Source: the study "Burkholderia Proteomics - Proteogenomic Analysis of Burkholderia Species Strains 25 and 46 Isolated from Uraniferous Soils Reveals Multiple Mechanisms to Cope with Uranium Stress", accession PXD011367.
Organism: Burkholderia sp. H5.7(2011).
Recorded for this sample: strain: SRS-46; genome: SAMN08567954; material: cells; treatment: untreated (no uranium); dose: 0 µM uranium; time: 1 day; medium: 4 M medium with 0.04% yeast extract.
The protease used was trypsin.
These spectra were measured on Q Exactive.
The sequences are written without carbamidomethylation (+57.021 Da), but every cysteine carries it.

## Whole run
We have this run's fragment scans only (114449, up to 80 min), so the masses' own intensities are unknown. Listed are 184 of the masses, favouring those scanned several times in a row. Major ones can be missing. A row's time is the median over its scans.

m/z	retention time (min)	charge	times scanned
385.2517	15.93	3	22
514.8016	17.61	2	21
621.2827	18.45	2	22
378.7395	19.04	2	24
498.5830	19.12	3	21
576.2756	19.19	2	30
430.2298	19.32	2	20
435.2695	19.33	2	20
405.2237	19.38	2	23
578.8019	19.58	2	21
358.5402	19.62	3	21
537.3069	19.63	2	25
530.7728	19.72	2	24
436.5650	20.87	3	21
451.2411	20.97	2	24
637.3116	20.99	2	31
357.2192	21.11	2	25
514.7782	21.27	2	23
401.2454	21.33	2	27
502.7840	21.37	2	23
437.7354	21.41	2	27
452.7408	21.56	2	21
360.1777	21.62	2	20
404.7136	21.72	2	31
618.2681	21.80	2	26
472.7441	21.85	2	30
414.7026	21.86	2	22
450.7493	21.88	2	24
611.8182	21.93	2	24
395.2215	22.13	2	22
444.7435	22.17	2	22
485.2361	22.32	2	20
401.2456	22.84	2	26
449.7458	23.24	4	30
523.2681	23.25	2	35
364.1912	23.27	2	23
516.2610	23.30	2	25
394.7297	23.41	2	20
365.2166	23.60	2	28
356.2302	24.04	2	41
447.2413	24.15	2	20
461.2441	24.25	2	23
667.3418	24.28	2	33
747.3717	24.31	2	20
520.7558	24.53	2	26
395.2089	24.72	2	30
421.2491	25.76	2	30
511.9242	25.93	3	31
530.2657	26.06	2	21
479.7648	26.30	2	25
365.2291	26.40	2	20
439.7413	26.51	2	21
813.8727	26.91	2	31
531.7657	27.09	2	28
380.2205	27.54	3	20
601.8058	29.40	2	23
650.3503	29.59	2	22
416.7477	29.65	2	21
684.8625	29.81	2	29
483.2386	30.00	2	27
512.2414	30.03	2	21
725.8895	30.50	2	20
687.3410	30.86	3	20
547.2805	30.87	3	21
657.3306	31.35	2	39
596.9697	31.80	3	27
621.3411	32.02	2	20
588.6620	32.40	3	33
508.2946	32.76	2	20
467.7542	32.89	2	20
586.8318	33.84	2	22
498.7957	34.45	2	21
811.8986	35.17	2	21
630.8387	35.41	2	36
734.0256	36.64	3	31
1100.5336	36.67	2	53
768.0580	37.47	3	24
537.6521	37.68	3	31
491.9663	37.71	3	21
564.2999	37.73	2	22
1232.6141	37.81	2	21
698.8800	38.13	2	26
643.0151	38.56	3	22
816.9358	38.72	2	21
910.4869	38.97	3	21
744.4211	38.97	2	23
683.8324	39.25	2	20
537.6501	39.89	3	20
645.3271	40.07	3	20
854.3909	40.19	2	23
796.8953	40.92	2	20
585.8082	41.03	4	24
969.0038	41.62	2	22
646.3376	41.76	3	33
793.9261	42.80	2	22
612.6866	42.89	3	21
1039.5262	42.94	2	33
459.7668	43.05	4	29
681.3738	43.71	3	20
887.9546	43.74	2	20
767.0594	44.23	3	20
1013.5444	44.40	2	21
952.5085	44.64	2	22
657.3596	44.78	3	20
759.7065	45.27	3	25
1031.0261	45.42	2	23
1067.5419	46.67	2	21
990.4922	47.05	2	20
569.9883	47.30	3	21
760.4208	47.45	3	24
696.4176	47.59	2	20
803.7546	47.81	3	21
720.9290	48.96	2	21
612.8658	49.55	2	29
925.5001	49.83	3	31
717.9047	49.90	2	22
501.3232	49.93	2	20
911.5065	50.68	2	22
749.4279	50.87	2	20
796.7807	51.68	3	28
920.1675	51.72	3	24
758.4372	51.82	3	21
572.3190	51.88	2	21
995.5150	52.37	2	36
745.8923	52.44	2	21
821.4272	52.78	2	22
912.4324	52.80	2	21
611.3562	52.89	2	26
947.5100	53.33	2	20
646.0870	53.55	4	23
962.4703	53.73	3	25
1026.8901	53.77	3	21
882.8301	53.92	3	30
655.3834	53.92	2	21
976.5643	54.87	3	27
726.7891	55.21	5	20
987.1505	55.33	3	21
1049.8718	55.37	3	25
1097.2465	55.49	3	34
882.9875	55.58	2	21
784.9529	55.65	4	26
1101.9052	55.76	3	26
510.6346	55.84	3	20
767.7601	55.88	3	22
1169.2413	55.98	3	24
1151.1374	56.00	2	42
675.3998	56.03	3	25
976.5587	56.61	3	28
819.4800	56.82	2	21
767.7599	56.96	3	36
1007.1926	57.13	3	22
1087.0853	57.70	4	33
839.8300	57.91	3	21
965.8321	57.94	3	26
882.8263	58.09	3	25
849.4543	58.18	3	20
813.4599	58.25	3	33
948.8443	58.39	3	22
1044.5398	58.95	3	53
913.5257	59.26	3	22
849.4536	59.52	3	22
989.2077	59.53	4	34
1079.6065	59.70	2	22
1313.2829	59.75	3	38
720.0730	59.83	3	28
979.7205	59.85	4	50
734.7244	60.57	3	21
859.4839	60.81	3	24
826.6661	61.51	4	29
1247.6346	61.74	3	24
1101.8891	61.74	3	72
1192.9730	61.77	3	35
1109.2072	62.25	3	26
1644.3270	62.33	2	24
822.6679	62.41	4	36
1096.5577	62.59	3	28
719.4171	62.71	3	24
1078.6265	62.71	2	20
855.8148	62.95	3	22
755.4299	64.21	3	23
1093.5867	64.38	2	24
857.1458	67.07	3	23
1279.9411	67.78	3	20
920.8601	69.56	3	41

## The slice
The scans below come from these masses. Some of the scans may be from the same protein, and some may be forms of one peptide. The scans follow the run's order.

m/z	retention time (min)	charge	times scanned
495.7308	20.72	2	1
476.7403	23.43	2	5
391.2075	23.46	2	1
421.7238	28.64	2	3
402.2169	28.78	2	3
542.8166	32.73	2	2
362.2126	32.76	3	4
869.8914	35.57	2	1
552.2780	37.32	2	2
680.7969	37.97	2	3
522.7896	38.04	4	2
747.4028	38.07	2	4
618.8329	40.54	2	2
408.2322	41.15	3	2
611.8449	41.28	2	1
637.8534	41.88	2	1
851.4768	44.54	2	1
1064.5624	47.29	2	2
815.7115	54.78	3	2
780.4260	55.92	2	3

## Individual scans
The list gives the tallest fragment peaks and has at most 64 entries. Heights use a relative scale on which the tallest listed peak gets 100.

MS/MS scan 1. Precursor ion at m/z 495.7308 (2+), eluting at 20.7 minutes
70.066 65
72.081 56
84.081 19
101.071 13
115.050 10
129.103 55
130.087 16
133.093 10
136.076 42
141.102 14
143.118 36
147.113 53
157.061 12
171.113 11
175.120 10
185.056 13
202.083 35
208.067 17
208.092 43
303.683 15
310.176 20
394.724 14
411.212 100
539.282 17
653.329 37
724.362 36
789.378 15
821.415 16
Fragment annotation: y1 +K at 147.113, y2 +Y at 310.176, y4 +QT at 539.282, y6 +SY at 789.378, b2 +SN at 202.083, y1-H2O at 129.103, y1-NH3 at 130.087, b2-NH3 at 185.056, imm K-NH3 at 84.081, imm Q at 101.071, imm Y at 136.076
Sequence: SNSYQTYK
Confidence: 0.98
Could also be: n/a

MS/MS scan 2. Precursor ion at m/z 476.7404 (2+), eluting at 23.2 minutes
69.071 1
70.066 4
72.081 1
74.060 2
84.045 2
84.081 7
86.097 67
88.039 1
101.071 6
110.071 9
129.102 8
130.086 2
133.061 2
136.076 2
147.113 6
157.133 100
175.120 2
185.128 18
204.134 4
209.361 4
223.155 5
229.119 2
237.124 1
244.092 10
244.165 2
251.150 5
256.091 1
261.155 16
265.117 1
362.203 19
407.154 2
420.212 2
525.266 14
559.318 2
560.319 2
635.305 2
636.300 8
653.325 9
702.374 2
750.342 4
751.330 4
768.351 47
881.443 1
Fragment annotation: y1 +K at 147.113, y2 +G at 204.134, y3 +G at 261.155, y4 +T at 362.203, y5 +Y at 525.266, y6 +Q at 653.325, y7 +D at 768.351, y8 +I at 881.443, b2 +AI at 185.128, y1-H2O at 129.102, y1-NH3 at 130.086, y6-NH3 at 636.300, y7-H2O at 750.342, y7-NH3 at 751.330, a2 at 157.133, int ID at 229.119, int YT-CO at 237.124, int DQ at 244.092, int YT at 265.117, int DQY at 407.154, imm T at 74.060, imm Q-NH3 at 84.045, imm K-NH3 at 84.081, imm L/I at 86.097, imm D at 88.039, imm Q at 101.071, imm Y at 136.076
Sequence: AIDQYTGGK
Confidence: 0.99
Could also be: n/a

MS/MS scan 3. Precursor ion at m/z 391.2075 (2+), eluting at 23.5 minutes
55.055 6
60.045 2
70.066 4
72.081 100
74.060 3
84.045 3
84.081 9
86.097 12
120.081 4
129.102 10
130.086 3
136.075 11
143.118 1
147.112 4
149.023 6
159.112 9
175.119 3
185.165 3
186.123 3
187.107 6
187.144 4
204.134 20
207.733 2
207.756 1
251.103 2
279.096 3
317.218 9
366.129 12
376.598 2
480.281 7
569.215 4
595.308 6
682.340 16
Fragment annotation: y1 +K at 147.112, y2 +G at 204.134, y3 +I at 317.218, y4 +Y at 480.281, y5 +D at 595.308, y6 +S at 682.340, b2 +VS at 187.107, y1-H2O at 129.102, y1-NH3 at 130.086, y2-H2O at 186.123, a2 at 159.112, int DY-CO at 251.103, int DY at 279.096, int SDY at 366.129, imm S at 60.045, imm V at 72.081, imm K-NH3 at 84.081, imm L/I at 86.097, imm Y at 136.075
Sequence: VSDYIGK
Confidence: 0.99
Could also be: n/a

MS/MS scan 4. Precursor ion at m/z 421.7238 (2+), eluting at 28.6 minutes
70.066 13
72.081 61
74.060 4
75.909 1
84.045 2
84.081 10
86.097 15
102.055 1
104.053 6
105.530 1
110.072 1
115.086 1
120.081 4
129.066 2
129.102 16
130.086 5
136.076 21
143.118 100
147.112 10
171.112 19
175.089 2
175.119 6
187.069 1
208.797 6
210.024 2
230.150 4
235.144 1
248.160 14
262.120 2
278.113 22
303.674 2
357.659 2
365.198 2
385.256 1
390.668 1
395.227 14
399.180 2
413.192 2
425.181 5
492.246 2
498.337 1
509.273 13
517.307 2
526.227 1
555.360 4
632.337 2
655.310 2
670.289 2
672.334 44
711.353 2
Fragment annotation: y1 +K at 147.112, y2 +T at 248.160, y3 +F at 395.227, y4 +N at 509.273, y5 +Y at 672.334, b2 +AV at 171.112, y1-H2O at 129.102, y1-NH3 at 130.086, y2-H2O at 230.150, y4-NH3 at 492.246, y5-NH3 at 655.310, a2 at 143.118, int NF at 262.120, int YN at 278.113, int YNF at 425.181, int YNFT at 526.227, imm V at 72.081, imm T at 74.060, imm K-NH3 at 84.081, imm F at 120.081, imm Y at 136.076
Sequence: AVYNFTK
Confidence: 0.99
Could also be: n/a

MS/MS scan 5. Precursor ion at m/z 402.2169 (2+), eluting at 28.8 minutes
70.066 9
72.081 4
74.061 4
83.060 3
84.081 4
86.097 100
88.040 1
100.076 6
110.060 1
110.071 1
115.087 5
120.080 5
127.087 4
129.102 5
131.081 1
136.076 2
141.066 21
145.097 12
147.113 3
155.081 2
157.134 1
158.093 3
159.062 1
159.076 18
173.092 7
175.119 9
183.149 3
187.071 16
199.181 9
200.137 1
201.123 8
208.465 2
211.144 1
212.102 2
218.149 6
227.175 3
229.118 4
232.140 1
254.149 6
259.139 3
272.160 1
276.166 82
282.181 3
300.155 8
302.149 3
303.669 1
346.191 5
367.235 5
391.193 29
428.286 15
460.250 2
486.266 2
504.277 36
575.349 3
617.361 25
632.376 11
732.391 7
Fragment annotation: y1 +R at 175.119, y2 +T at 276.166, y3 +D at 391.193, y4 +L at 504.277, y5 +L at 617.361, y6 +D at 732.391, b2 +AD at 187.071, b3 +L at 300.155, y1-NH3 at 158.093, y2-NH3 at 259.139, y4-H2O at 486.266, a2 at 159.076, a3 at 272.160, int LL-CO at 199.181, int DL-CO at 201.123, int LL at 227.175, int DL at 229.118, imm T at 74.061, imm L/I at 86.097, imm D at 88.040
Sequence: ADLLDTR
Confidence: 0.99
Could also be: n/a

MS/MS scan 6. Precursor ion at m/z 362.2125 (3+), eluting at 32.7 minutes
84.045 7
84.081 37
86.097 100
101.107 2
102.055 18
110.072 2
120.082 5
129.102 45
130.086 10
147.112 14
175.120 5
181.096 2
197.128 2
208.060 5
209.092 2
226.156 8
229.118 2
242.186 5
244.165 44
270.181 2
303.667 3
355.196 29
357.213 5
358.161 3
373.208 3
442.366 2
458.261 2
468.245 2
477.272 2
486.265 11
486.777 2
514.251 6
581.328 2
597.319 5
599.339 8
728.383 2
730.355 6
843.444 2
Fragment annotation: y1 +K at 147.112, y2 +P at 244.165, y3 +E at 373.208, y6 +DEI at 730.355, y7 +L at 843.444, y8^2 +K at 486.265, b2 +IK at 242.186, b5 +LDE at 599.339, y1-H2O at 129.102, y1-NH3 at 130.086, y2-H2O at 226.156, y3-H2O at 355.196, y5-H2O at 597.319, y8-H2O^2 at 477.272, b5-H2O at 581.328, int LD at 229.118, int KLD at 357.213, int LDE at 358.161, imm E-H2O at 84.045, imm K-NH3 at 84.081, imm L/I at 86.097, imm K at 101.107, imm E at 102.055
Sequence: IKLDEIEPK
Confidence: 0.99
Could also be: n/a

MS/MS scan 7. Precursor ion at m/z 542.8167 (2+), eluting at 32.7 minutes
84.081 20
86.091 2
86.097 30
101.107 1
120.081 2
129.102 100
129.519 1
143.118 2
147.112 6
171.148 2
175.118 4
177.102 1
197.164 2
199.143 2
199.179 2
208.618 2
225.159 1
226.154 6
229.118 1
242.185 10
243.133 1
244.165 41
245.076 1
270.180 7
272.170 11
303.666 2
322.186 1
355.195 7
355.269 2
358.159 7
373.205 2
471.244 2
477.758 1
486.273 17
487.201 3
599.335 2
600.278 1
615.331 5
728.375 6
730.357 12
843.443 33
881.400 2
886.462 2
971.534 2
The same neutral mass as scan 6, in a different charge state and at about the same time. Recurring here: scan 6's b2, b5, y1, y2, y3, y6, y7 and y8^2.
Fragment annotation: y1 +K at 147.112, y2 +P at 244.165, y3 +E at 373.205, y5 +EI at 615.331, y6 +D at 730.357, y7 +L at 843.443, y8 +K at 971.534, y8^2 at 486.273, b2 +IK at 242.185, b3 +L at 355.269, b5 +DE at 599.335, y1-H2O at 129.102, y2-H2O at 226.154, y3-H2O at 355.195, y8-NH3^2 at 477.758, b2-NH3 at 225.159, int LD at 229.118, int EI at 243.133, int DE at 245.076, int LDE at 358.159, int LDEI at 471.244, int DEIE at 487.201, imm K-NH3 at 84.081, imm L/I at 86.097, imm K at 101.107
Sequence: IKLDEIEPK
Confidence: 0.99
Could also be: n/a

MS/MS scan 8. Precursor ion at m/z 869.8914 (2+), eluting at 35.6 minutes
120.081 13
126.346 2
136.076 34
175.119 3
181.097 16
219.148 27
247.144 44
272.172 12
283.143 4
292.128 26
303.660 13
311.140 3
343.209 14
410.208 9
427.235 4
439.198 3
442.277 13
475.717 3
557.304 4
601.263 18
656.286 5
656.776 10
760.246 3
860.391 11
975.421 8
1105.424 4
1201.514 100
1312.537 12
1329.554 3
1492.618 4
Fragment annotation: y1 +R at 175.119, y2 +P at 272.172, y3 +A at 343.209, y4 +V at 442.277, y5 +D at 557.304, y8 +ECE at 975.421, y10 +PE at 1201.514, y10^2 at 601.263, b2 +VF at 247.144, b3 +Y at 410.208, y11-NH3 at 1312.537, y11-H2O^2 at 656.286, y11-NH3^2 at 656.776, a2 at 219.148, int FY-CO at 283.143, int YQ at 292.128, int FY at 311.140, int FYQ at 439.198, int PEECED at 760.246, imm F at 120.081, imm Y at 136.076
Sequence: VFYQPEECEDVAPR
Confidence: 0.99
Could also be: n/a

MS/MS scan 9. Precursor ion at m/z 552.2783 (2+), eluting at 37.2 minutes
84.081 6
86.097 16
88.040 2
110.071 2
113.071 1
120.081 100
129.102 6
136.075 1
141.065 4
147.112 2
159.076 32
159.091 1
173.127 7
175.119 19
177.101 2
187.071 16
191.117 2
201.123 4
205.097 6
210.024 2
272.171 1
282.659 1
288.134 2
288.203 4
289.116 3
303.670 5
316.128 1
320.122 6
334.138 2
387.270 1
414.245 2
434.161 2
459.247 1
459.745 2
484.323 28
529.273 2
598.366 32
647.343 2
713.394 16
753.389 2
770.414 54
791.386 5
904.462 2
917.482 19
Fragment annotation: y1 +R at 175.119, y2 +L at 288.203, y3 +V at 387.270, y4 +P at 484.323, y5 +N at 598.366, y6 +D at 713.394, y7 +G at 770.414, y8 +F at 917.482, y8^2 at 459.247, b2 +DA at 187.071, b3 +F at 334.138, y7-NH3 at 753.389, b3-H2O at 316.128, a1 at 88.040, a2 at 159.076, int FG-CO at 177.101, int FG at 205.097, int FGD at 320.122, imm L/I at 86.097, imm F at 120.081
Sequence: DAFGDNPVLR
Confidence: 0.99
Could also be: n/a

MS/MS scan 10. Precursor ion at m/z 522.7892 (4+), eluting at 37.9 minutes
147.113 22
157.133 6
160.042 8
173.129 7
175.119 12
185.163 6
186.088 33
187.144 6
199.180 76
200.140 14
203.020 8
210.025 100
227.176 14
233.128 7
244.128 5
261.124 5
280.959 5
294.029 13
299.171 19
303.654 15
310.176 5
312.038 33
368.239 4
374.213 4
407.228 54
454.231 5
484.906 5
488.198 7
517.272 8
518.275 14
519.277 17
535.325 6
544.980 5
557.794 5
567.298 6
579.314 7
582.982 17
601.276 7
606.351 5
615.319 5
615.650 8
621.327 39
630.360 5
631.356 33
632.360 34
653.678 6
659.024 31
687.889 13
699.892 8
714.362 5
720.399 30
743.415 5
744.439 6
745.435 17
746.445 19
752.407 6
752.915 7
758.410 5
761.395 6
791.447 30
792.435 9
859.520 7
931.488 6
Fragment annotation: y1 +K at 147.113, y2 +Y at 310.176, y3 +P at 407.228, y4 +K at 535.325, y5 +A at 606.351, y6 +N at 720.399, y7 +A at 791.447, y10^2 +DNL at 567.298, y11^2 +K at 631.356, y12^2 +L at 687.889, y13^2 +E at 752.407, y15^3 +DK at 582.982, y16^2 +D at 931.488, y16^3 at 621.327, y17^3 +I at 659.024, b2 +II at 227.176, b6 at 714.362, y13-H2O^2 at 743.415, a2 at 199.180, int AN at 186.088, int AK at 200.140, int PY-CO at 233.128, int DK at 244.128, int PY at 261.124, int NLA at 299.171, int DDKE at 488.198, y13^2 iso1 at 752.915
Sequence: IIDDKELKDNLANAKPYK
Confidence: 0.99
Could also be: n/a

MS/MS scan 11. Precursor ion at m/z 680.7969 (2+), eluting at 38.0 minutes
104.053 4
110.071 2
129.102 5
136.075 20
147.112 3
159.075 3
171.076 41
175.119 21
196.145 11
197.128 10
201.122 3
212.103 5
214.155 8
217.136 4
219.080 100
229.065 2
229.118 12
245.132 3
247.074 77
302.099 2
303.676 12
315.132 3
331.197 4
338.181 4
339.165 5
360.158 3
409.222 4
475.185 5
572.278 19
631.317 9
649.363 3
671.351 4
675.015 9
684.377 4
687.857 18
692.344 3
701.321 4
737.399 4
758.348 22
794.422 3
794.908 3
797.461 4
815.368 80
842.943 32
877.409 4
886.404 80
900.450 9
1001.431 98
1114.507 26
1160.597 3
Fragment annotation: y1 +R at 175.119, y2 +Y at 338.181, y3 +A at 409.222, y4 +Y at 572.278, y5 +E at 701.321, y6 +G at 758.348, y7 +G at 815.368, y8 +A at 886.404, y9 +D at 1001.431, y10 +L at 1114.507, b2 +DM at 247.074, b3 +L at 360.158, b4 +D at 475.185, b2-H2O at 229.065, a2 at 219.080, int LD-CO at 201.122, int ML-CO at 217.136, int LD at 229.118, int ML at 245.132, imm M at 104.053, imm Y at 136.075
Sequence: DMLDAGGEYAYR
Confidence: 0.99
Could also be: n/a

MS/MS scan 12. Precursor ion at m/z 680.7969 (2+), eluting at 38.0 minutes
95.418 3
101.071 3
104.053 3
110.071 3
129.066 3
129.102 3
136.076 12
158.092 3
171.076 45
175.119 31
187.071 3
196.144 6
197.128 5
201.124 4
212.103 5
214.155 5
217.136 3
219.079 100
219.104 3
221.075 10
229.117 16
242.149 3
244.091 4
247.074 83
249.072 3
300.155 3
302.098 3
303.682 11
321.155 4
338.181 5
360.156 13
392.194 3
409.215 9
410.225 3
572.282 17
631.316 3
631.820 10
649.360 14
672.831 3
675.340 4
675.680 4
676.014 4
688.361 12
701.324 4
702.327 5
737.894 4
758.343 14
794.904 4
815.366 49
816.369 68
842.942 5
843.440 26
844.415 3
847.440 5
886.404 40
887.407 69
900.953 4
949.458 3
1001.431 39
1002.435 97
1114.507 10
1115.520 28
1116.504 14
The same precursor as scan 11 and at about the same time. The peaks in common include scan 11's y3, y4, y5, y6, y7, y8, y9 and y10.
Fragment annotation: y1 +R at 175.119, y2 +Y at 338.181, y3 +A at 409.215, y4 +Y at 572.282, y5 +E at 701.324, y6 +G at 758.343, y7 +G at 815.366, y8 +A at 886.404, y9 +D at 1001.431, y10 +L at 1114.507, b2 +DM at 247.074, b3 +L at 360.156, y1-NH3 at 158.092, y2-NH3 at 321.155, y3-NH3 at 392.194, a2 at 219.079, int AG-CO at 101.071, int AG at 129.066, int DA at 187.071, int LD-CO at 201.124, int LD at 229.117, int DAG at 244.091, int LDA at 300.155, imm M at 104.053, imm Y at 136.076
Sequence: DMLDAGGEYAYR
Confidence: 0.99
Could also be: n/a

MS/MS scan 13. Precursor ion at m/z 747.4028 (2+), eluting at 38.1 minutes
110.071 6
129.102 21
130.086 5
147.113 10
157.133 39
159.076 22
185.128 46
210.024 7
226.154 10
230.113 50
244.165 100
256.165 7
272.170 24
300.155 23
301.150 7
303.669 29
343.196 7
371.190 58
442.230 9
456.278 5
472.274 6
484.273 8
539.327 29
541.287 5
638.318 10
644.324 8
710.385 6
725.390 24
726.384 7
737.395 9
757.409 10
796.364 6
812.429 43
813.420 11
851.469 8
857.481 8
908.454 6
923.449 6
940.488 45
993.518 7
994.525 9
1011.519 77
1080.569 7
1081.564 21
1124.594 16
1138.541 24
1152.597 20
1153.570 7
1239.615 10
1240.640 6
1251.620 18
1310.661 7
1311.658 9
Fragment annotation: y1 +K at 147.113, y2 +P at 244.165, y4 +DL at 472.274, y6 +GD at 644.324, y7 +L at 757.409, y10 +SHV at 1080.569, b2 +TG at 159.076, b3 +A at 230.113, b4 +I at 343.196, b7 +ASH at 638.318, b8 +V at 737.395, y1-H2O at 129.102, y1-NH3 at 130.086, y2-H2O at 226.154, imm H at 110.071
Sequence: TGAIASHVLGDDLPK
Confidence: 0.99
Could also be: n/a
Probably mixed in: ALADIAQSGEGPLPR [z=2] - b2 at 185.128, b3 at 256.165, y2 at 272.170, b4 at 371.190, b5 at 484.273, y5 at 539.327, y7 at 725.390, y8 at 812.429, y9 at 940.488, y10 at 1011.519, y13 at 1310.661

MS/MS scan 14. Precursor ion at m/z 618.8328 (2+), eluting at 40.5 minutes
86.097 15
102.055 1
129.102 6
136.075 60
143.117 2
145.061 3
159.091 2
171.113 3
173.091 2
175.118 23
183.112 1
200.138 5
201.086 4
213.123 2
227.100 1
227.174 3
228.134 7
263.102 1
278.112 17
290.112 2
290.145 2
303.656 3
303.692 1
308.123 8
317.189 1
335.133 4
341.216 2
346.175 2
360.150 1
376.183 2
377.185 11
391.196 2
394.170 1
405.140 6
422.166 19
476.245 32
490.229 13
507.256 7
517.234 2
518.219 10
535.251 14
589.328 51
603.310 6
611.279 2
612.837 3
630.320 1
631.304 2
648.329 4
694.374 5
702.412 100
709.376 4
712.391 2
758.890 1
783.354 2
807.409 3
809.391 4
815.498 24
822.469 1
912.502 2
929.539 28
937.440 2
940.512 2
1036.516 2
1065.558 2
Fragment annotation: y1 +R at 175.118, y2 +D at 290.145, y4 +VS at 476.245, y5 +I at 589.328, y6 +L at 702.412, y7 +I at 815.498, y8 +N at 929.539, b2 +SG at 145.061, b3 +Y at 308.123, b4 +N at 422.166, b5 +I at 535.251, b6 +L at 648.329, y3-NH3 at 360.150, b3-H2O at 290.112, b4-NH3 at 405.140, b5-H2O at 517.234, b5-NH3 at 518.219, b6-H2O at 630.320, b6-NH3 at 631.304, a4 at 394.170, a5 at 507.256, int NI-CO at 200.138, int IL at 227.174, int NI at 228.134, int YN at 278.112, int GYN at 335.133, int NIL at 341.216, int YNI at 391.196, imm L/I at 86.097, imm Y at 136.075
Sequence: SGYNILIVSDR
Confidence: 0.99
Could also be: n/a

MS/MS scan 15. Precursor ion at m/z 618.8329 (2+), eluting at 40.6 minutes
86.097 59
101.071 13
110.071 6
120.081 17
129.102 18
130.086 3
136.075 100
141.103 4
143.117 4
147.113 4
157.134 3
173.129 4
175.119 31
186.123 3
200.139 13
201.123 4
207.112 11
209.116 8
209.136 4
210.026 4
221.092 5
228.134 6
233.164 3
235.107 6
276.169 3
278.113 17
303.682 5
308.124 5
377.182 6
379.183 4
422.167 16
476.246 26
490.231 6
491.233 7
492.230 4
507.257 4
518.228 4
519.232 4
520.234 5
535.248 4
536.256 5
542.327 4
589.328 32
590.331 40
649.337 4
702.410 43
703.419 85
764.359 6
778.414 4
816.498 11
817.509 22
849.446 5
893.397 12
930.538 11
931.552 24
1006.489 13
The same precursor as scan 14 and at about the same time. Recurring here: scan 14's b3, b4, b5, y1, y4, y5 and y6.
Fragment annotation: y1 +R at 175.119, y3 +SD at 377.182, y4 +V at 476.246, y5 +I at 589.328, y6 +L at 702.410, b3 +SGY at 308.124, b4 +N at 422.167, b5 +I at 535.248, b5-NH3 at 518.228, a5 at 507.257, int NI-CO at 200.139, int GY at 221.092, int NI at 228.134, int YN at 278.113, imm L/I at 86.097, imm Y at 136.075
Sequence: SGYNILIVSDR
Confidence: 0.99
Could also be: n/a

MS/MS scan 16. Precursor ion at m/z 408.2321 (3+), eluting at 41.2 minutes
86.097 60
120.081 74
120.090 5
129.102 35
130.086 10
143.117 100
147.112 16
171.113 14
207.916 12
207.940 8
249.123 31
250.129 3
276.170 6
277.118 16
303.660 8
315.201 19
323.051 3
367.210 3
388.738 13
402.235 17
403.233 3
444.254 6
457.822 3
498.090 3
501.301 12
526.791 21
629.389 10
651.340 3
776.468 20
Fragment annotation: y1 +K at 147.112, y3 +PA at 315.201, y4 +S at 402.235, y5 +V at 501.301, y6 +K at 629.389, y7 +F at 776.468, y7^2 at 388.738, y9^2 +FE at 526.791, b2 +GL at 171.113, y1-H2O at 129.102, y1-NH3 at 130.086, y8-H2O^2 at 444.254, a2 at 143.117, int FE-CO at 249.123, int FK at 276.170, int FE at 277.118, imm L/I at 86.097, imm F at 120.081
Sequence: GLFEFKVSPAK
Confidence: 0.99
Could also be: n/a

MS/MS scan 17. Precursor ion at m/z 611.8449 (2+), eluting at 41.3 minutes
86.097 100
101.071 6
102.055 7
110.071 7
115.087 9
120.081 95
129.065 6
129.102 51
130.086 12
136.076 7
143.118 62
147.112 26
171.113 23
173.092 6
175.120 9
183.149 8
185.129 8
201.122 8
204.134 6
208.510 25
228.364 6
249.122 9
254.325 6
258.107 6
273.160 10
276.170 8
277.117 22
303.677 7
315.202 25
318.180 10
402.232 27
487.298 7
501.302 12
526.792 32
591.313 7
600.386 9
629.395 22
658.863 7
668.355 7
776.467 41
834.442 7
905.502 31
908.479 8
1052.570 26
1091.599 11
Same neutral mass as scan 16, at another charge and at about the same time. Recurring here: that scan's b2, y1, y3, y4, y5, y6, y7 and y9^2.
Fragment annotation: y1 +K at 147.112, y3 +PA at 315.202, y4 +S at 402.232, y5 +V at 501.302, y6 +K at 629.395, y7 +F at 776.467, y8 +E at 905.502, y9 +F at 1052.570, y9^2 at 526.792, b2 +GL at 171.113, b3 +F at 318.180, b8 at 908.479, y1-H2O at 129.102, y1-NH3 at 130.086, y2-NH3 at 201.122, a2 at 143.118, int FE-CO at 249.122, int FK at 276.170, int FE at 277.117, imm L/I at 86.097, imm E at 102.055, imm F at 120.081
Sequence: GLFEFKVSPAK
Confidence: 0.99
Could also be: n/a

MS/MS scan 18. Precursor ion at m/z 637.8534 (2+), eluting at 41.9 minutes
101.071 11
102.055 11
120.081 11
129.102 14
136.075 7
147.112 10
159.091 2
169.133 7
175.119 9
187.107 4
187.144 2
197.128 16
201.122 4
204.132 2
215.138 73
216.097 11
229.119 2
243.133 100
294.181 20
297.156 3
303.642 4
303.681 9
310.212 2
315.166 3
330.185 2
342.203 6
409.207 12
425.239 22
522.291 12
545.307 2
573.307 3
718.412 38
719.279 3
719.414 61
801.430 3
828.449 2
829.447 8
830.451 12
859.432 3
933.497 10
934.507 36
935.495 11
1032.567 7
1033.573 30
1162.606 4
Fragment annotation: y1 +K at 147.112, y2 +F at 294.181, y3 +D at 409.207, y4 +L at 522.291, y6 +PV at 718.412, y8 +SQ at 933.497, y9 +V at 1032.567, b2 +LE at 243.133, b3 +V at 342.203, y1-H2O at 129.102, y7-NH3 at 829.447, a2 at 215.138, int PV-CO at 169.133, int VS at 187.107, int PV at 197.128, int EV-CO at 201.122, int SQ at 216.097, int EV at 229.119, int VSQ-H2O at 297.156, int PVL at 310.212, int VSQ at 315.166, int PVLD at 425.239, imm Q at 101.071, imm E at 102.055, imm F at 120.081
Sequence: LEVSQPVLDFK
Confidence: 0.99
Could also be: n/a

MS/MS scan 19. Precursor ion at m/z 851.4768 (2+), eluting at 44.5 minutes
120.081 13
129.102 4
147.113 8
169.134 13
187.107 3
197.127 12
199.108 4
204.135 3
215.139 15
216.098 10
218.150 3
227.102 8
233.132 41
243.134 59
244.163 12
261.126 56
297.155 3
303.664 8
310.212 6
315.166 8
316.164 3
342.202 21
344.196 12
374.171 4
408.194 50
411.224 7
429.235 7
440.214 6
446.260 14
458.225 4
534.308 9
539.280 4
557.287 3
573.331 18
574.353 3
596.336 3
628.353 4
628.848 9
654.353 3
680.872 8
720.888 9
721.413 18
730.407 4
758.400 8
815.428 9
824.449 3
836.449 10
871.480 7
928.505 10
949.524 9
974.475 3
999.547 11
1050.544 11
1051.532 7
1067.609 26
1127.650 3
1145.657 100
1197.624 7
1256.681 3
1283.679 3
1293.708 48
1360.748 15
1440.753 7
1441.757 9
Against scan 18, the neutral mass is about 427.25 Da heavier. Recurring here: scan 18's b2, b3 and y1. Shifted by that mass: scan 18's y2 to 721.413 (y6 here), y3 to 836.449 (y7 here), y4 to 949.524 (y8 here), y6 to 1145.657 (y10 here), y8 to 1360.748 (y12 here).
Fragment annotation: y1 +K at 147.113, y2 +A at 218.150, y4 +DI at 446.260, y5 +K at 574.353, y6 +F at 721.413, y7 +D at 836.449, y8 +L at 949.524, y10 +PV at 1145.657, y10^2 at 573.331, y12 +SQ at 1360.748, y12^2 at 680.872, y13^2 +V at 730.407, b2 +LE at 243.134, b3 +V at 342.202, b4 +S at 429.235, b5 +Q at 557.287, b6 +P at 654.353, b11 at 1256.681, b11^2 at 628.848, y1-H2O at 129.102, y10-H2O at 1127.650, y11-H2O^2 at 628.353, b4-H2O at 411.224, b5-H2O at 539.280, a2 at 215.139, int PV-CO at 169.134, int VS at 187.107, int PV at 197.127, int SQ at 216.098, int VSQ-H2O at 297.155, int PVL at 310.212, int VSQ at 315.166, imm F at 120.081
Sequence: LEVSQPVLDFKDIAK
Confidence: 0.99
Could also be: n/a
Probably mixed in: M[Oxidation]IFPEPVISQAVEPK [z=2] - y2 at 244.163, b2 at 261.126, b3 at 408.194, y7 at 758.400, y10 at 1067.609, y12 at 1293.708

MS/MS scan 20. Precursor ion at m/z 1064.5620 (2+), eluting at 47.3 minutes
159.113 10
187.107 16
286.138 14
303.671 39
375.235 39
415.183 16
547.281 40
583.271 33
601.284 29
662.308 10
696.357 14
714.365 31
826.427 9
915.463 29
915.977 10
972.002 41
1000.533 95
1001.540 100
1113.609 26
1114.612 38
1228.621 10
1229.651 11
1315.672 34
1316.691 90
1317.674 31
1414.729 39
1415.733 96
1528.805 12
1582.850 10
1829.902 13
Fragment annotation: y3 +SLR at 375.235, y5 +GD at 547.281, y6 +D at 662.308, y9 +PLK at 1000.533, y10 +I at 1113.609, y12 +SD at 1315.672, y13 +V at 1414.729, b2 +SV at 187.107, b6 at 601.284, b7 +I at 714.365, b6-H2O at 583.271, b7-H2O at 696.357, a2 at 159.113, int IGD at 286.138, int IGDE at 415.183, y9 iso1 at 1001.540
Sequence: SVIGDEIVSDIPLKDGDSLR
Confidence: 0.90
Could also be: n/a

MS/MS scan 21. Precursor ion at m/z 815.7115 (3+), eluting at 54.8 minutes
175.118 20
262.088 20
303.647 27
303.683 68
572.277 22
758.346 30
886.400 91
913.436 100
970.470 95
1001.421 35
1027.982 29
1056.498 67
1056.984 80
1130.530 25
Relative to scan 11, the neutral mass is about 1084.53 Da heavier. The peaks in common include that scan's y1, y4, y6, y8 and y9.
Fragment annotation: y1 +R at 175.118, y4 +YAY at 572.277, y6 +GE at 758.346, y8 +AG at 886.400, y9 +D at 1001.421, y16^2 at 913.436, y17^2 +N at 970.470, y18^2 +D at 1027.982, y19^2 +G at 1056.498
Sequence: DAFGDNPVLRDMLDAGGEYAYR
Confidence: 0.90
Could also be: n/a

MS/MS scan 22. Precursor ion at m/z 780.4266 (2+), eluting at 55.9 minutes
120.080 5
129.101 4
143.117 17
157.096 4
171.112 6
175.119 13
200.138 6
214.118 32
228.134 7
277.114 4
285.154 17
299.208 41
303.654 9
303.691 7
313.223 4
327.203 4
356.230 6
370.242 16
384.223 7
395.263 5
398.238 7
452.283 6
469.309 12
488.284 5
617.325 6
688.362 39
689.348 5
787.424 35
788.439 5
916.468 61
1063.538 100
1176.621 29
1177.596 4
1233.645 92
Fragment annotation: y1 +R at 175.119, y4 +EAI at 488.284, y5 +E at 617.325, y6 +A at 688.362, y7 +V at 787.424, y8 +E at 916.468, y9 +F at 1063.538, y10 +L at 1176.621, y11 +G at 1233.645, b2 +VG at 157.096, b3 +G at 214.118, b4 +I at 327.203, b5 +G at 384.223, a2 at 129.101, a4 at 299.208, a5 at 356.230, int GI-CO at 143.117, int GI at 171.112, int GGI at 228.134, int GGIG at 285.154, imm F at 120.080
Sequence: VGGIGLFEVAEEAIR
Confidence: 0.99
Could also be: n/a

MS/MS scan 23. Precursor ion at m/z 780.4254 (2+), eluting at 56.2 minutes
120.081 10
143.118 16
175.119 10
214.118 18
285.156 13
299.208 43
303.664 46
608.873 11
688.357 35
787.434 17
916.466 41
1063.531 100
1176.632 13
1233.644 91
Same precursor as scan 22 and at about the same time. Shared peaks include scan 22's b3, y1, y6, y7, y8, y9, y10 and y11.
Fragment annotation: y1 +R at 175.119, y6 at 688.357, y7 +V at 787.434, y8 +E at 916.466, y9 +F at 1063.531, y10 +L at 1176.632, y11 +G at 1233.644, b3 +VGG at 214.118, int GGIG at 285.156, imm F at 120.081
Sequence: VGGIGLFEVAEEAIR
Confidence: 0.99
Could also be: n/a

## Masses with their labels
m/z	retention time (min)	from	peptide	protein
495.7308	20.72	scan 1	SNSYQTYK	Glutamate synthase [NADPH] large chain (A0A107E9S3)
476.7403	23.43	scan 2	AIDQYTGGK	Glutamate synthase [NADPH] large chain (A0A107E9S3)
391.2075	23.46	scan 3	VSDYIGK	Glutamate synthase [NADPH] large chain (A0A107E9S3)
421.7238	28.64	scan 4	AVYNFTK	Glutamate synthase [NADPH] large chain (A0A107E9S3)
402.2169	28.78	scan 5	ADLLDTR	Glutamate synthase [NADPH] large chain (A0A107E9S3)
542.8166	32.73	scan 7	IKLDEIEPK	Glutamate synthase [NADPH] large chain (A0A107E9S3)
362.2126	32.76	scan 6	IKLDEIEPK	Glutamate synthase [NADPH] large chain (A0A107E9S3)
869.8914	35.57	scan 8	VFYQPEECEDVAPR	Glutamate synthase [NADPH] large chain (A0A107E9S3)
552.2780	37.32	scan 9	DAFGDNPVLR	Glutamate synthase [NADPH] large chain (A0A107E9S3)
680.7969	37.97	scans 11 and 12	DMLDAGGEYAYR	Glutamate synthase [NADPH] large chain (A0A107E9S3)
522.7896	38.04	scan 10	IIDDKELKDNLANAKPYK	Glutamate synthase [NADPH] large chain (A0A107E9S3)
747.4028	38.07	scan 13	TGAIASHVLGDDLPK	Glutamate synthase [NADPH] large chain (A0A107E9S3)
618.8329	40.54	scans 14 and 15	SGYNILIVSDR	Glutamate synthase [NADPH] large chain (A0A107E9S3)
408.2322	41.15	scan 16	GLFEFKVSPAK	Glutamate synthase [NADPH] large chain (A0A107E9S3)
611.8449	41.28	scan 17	GLFEFKVSPAK	Glutamate synthase [NADPH] large chain (A0A107E9S3)
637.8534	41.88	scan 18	LEVSQPVLDFK	Glutamate synthase [NADPH] large chain (A0A107E9S3)
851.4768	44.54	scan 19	LEVSQPVLDFKDIAK	Glutamate synthase [NADPH] large chain (A0A107E9S3)
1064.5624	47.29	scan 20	SVIGDEIVSDIPLKDGDSLR	Glutamate synthase [NADPH] large chain (A0A107E9S3)
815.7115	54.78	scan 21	DAFGDNPVLRDMLDAGGEYAYR	Glutamate synthase [NADPH] large chain (A0A107E9S3)
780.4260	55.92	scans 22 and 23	VGGIGLFEVAEEAIR	Glutamate synthase [NADPH] large chain (A0A107E9S3)

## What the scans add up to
- Scans 1, 2, 3, 4, 5, 6, 7, 8, 9, 10, 11, 12, 13, 14, 15, 16, 17, 18, 19, 20, 21, 22 and 23: 18 peptides of Glutamate synthase [NADPH] large chain (WL73_08380, A0A107E9S3, Burkholderia ubonensis). These scans cover residues 279-293, 431-448, 456-464, 575-589, 592-600, 636-646, 728-734, 782-796, 800-821, 843-850, 868-878, 953-972, 1017-1023, 1233-1239 and 1255-1268 of its 1567 residues.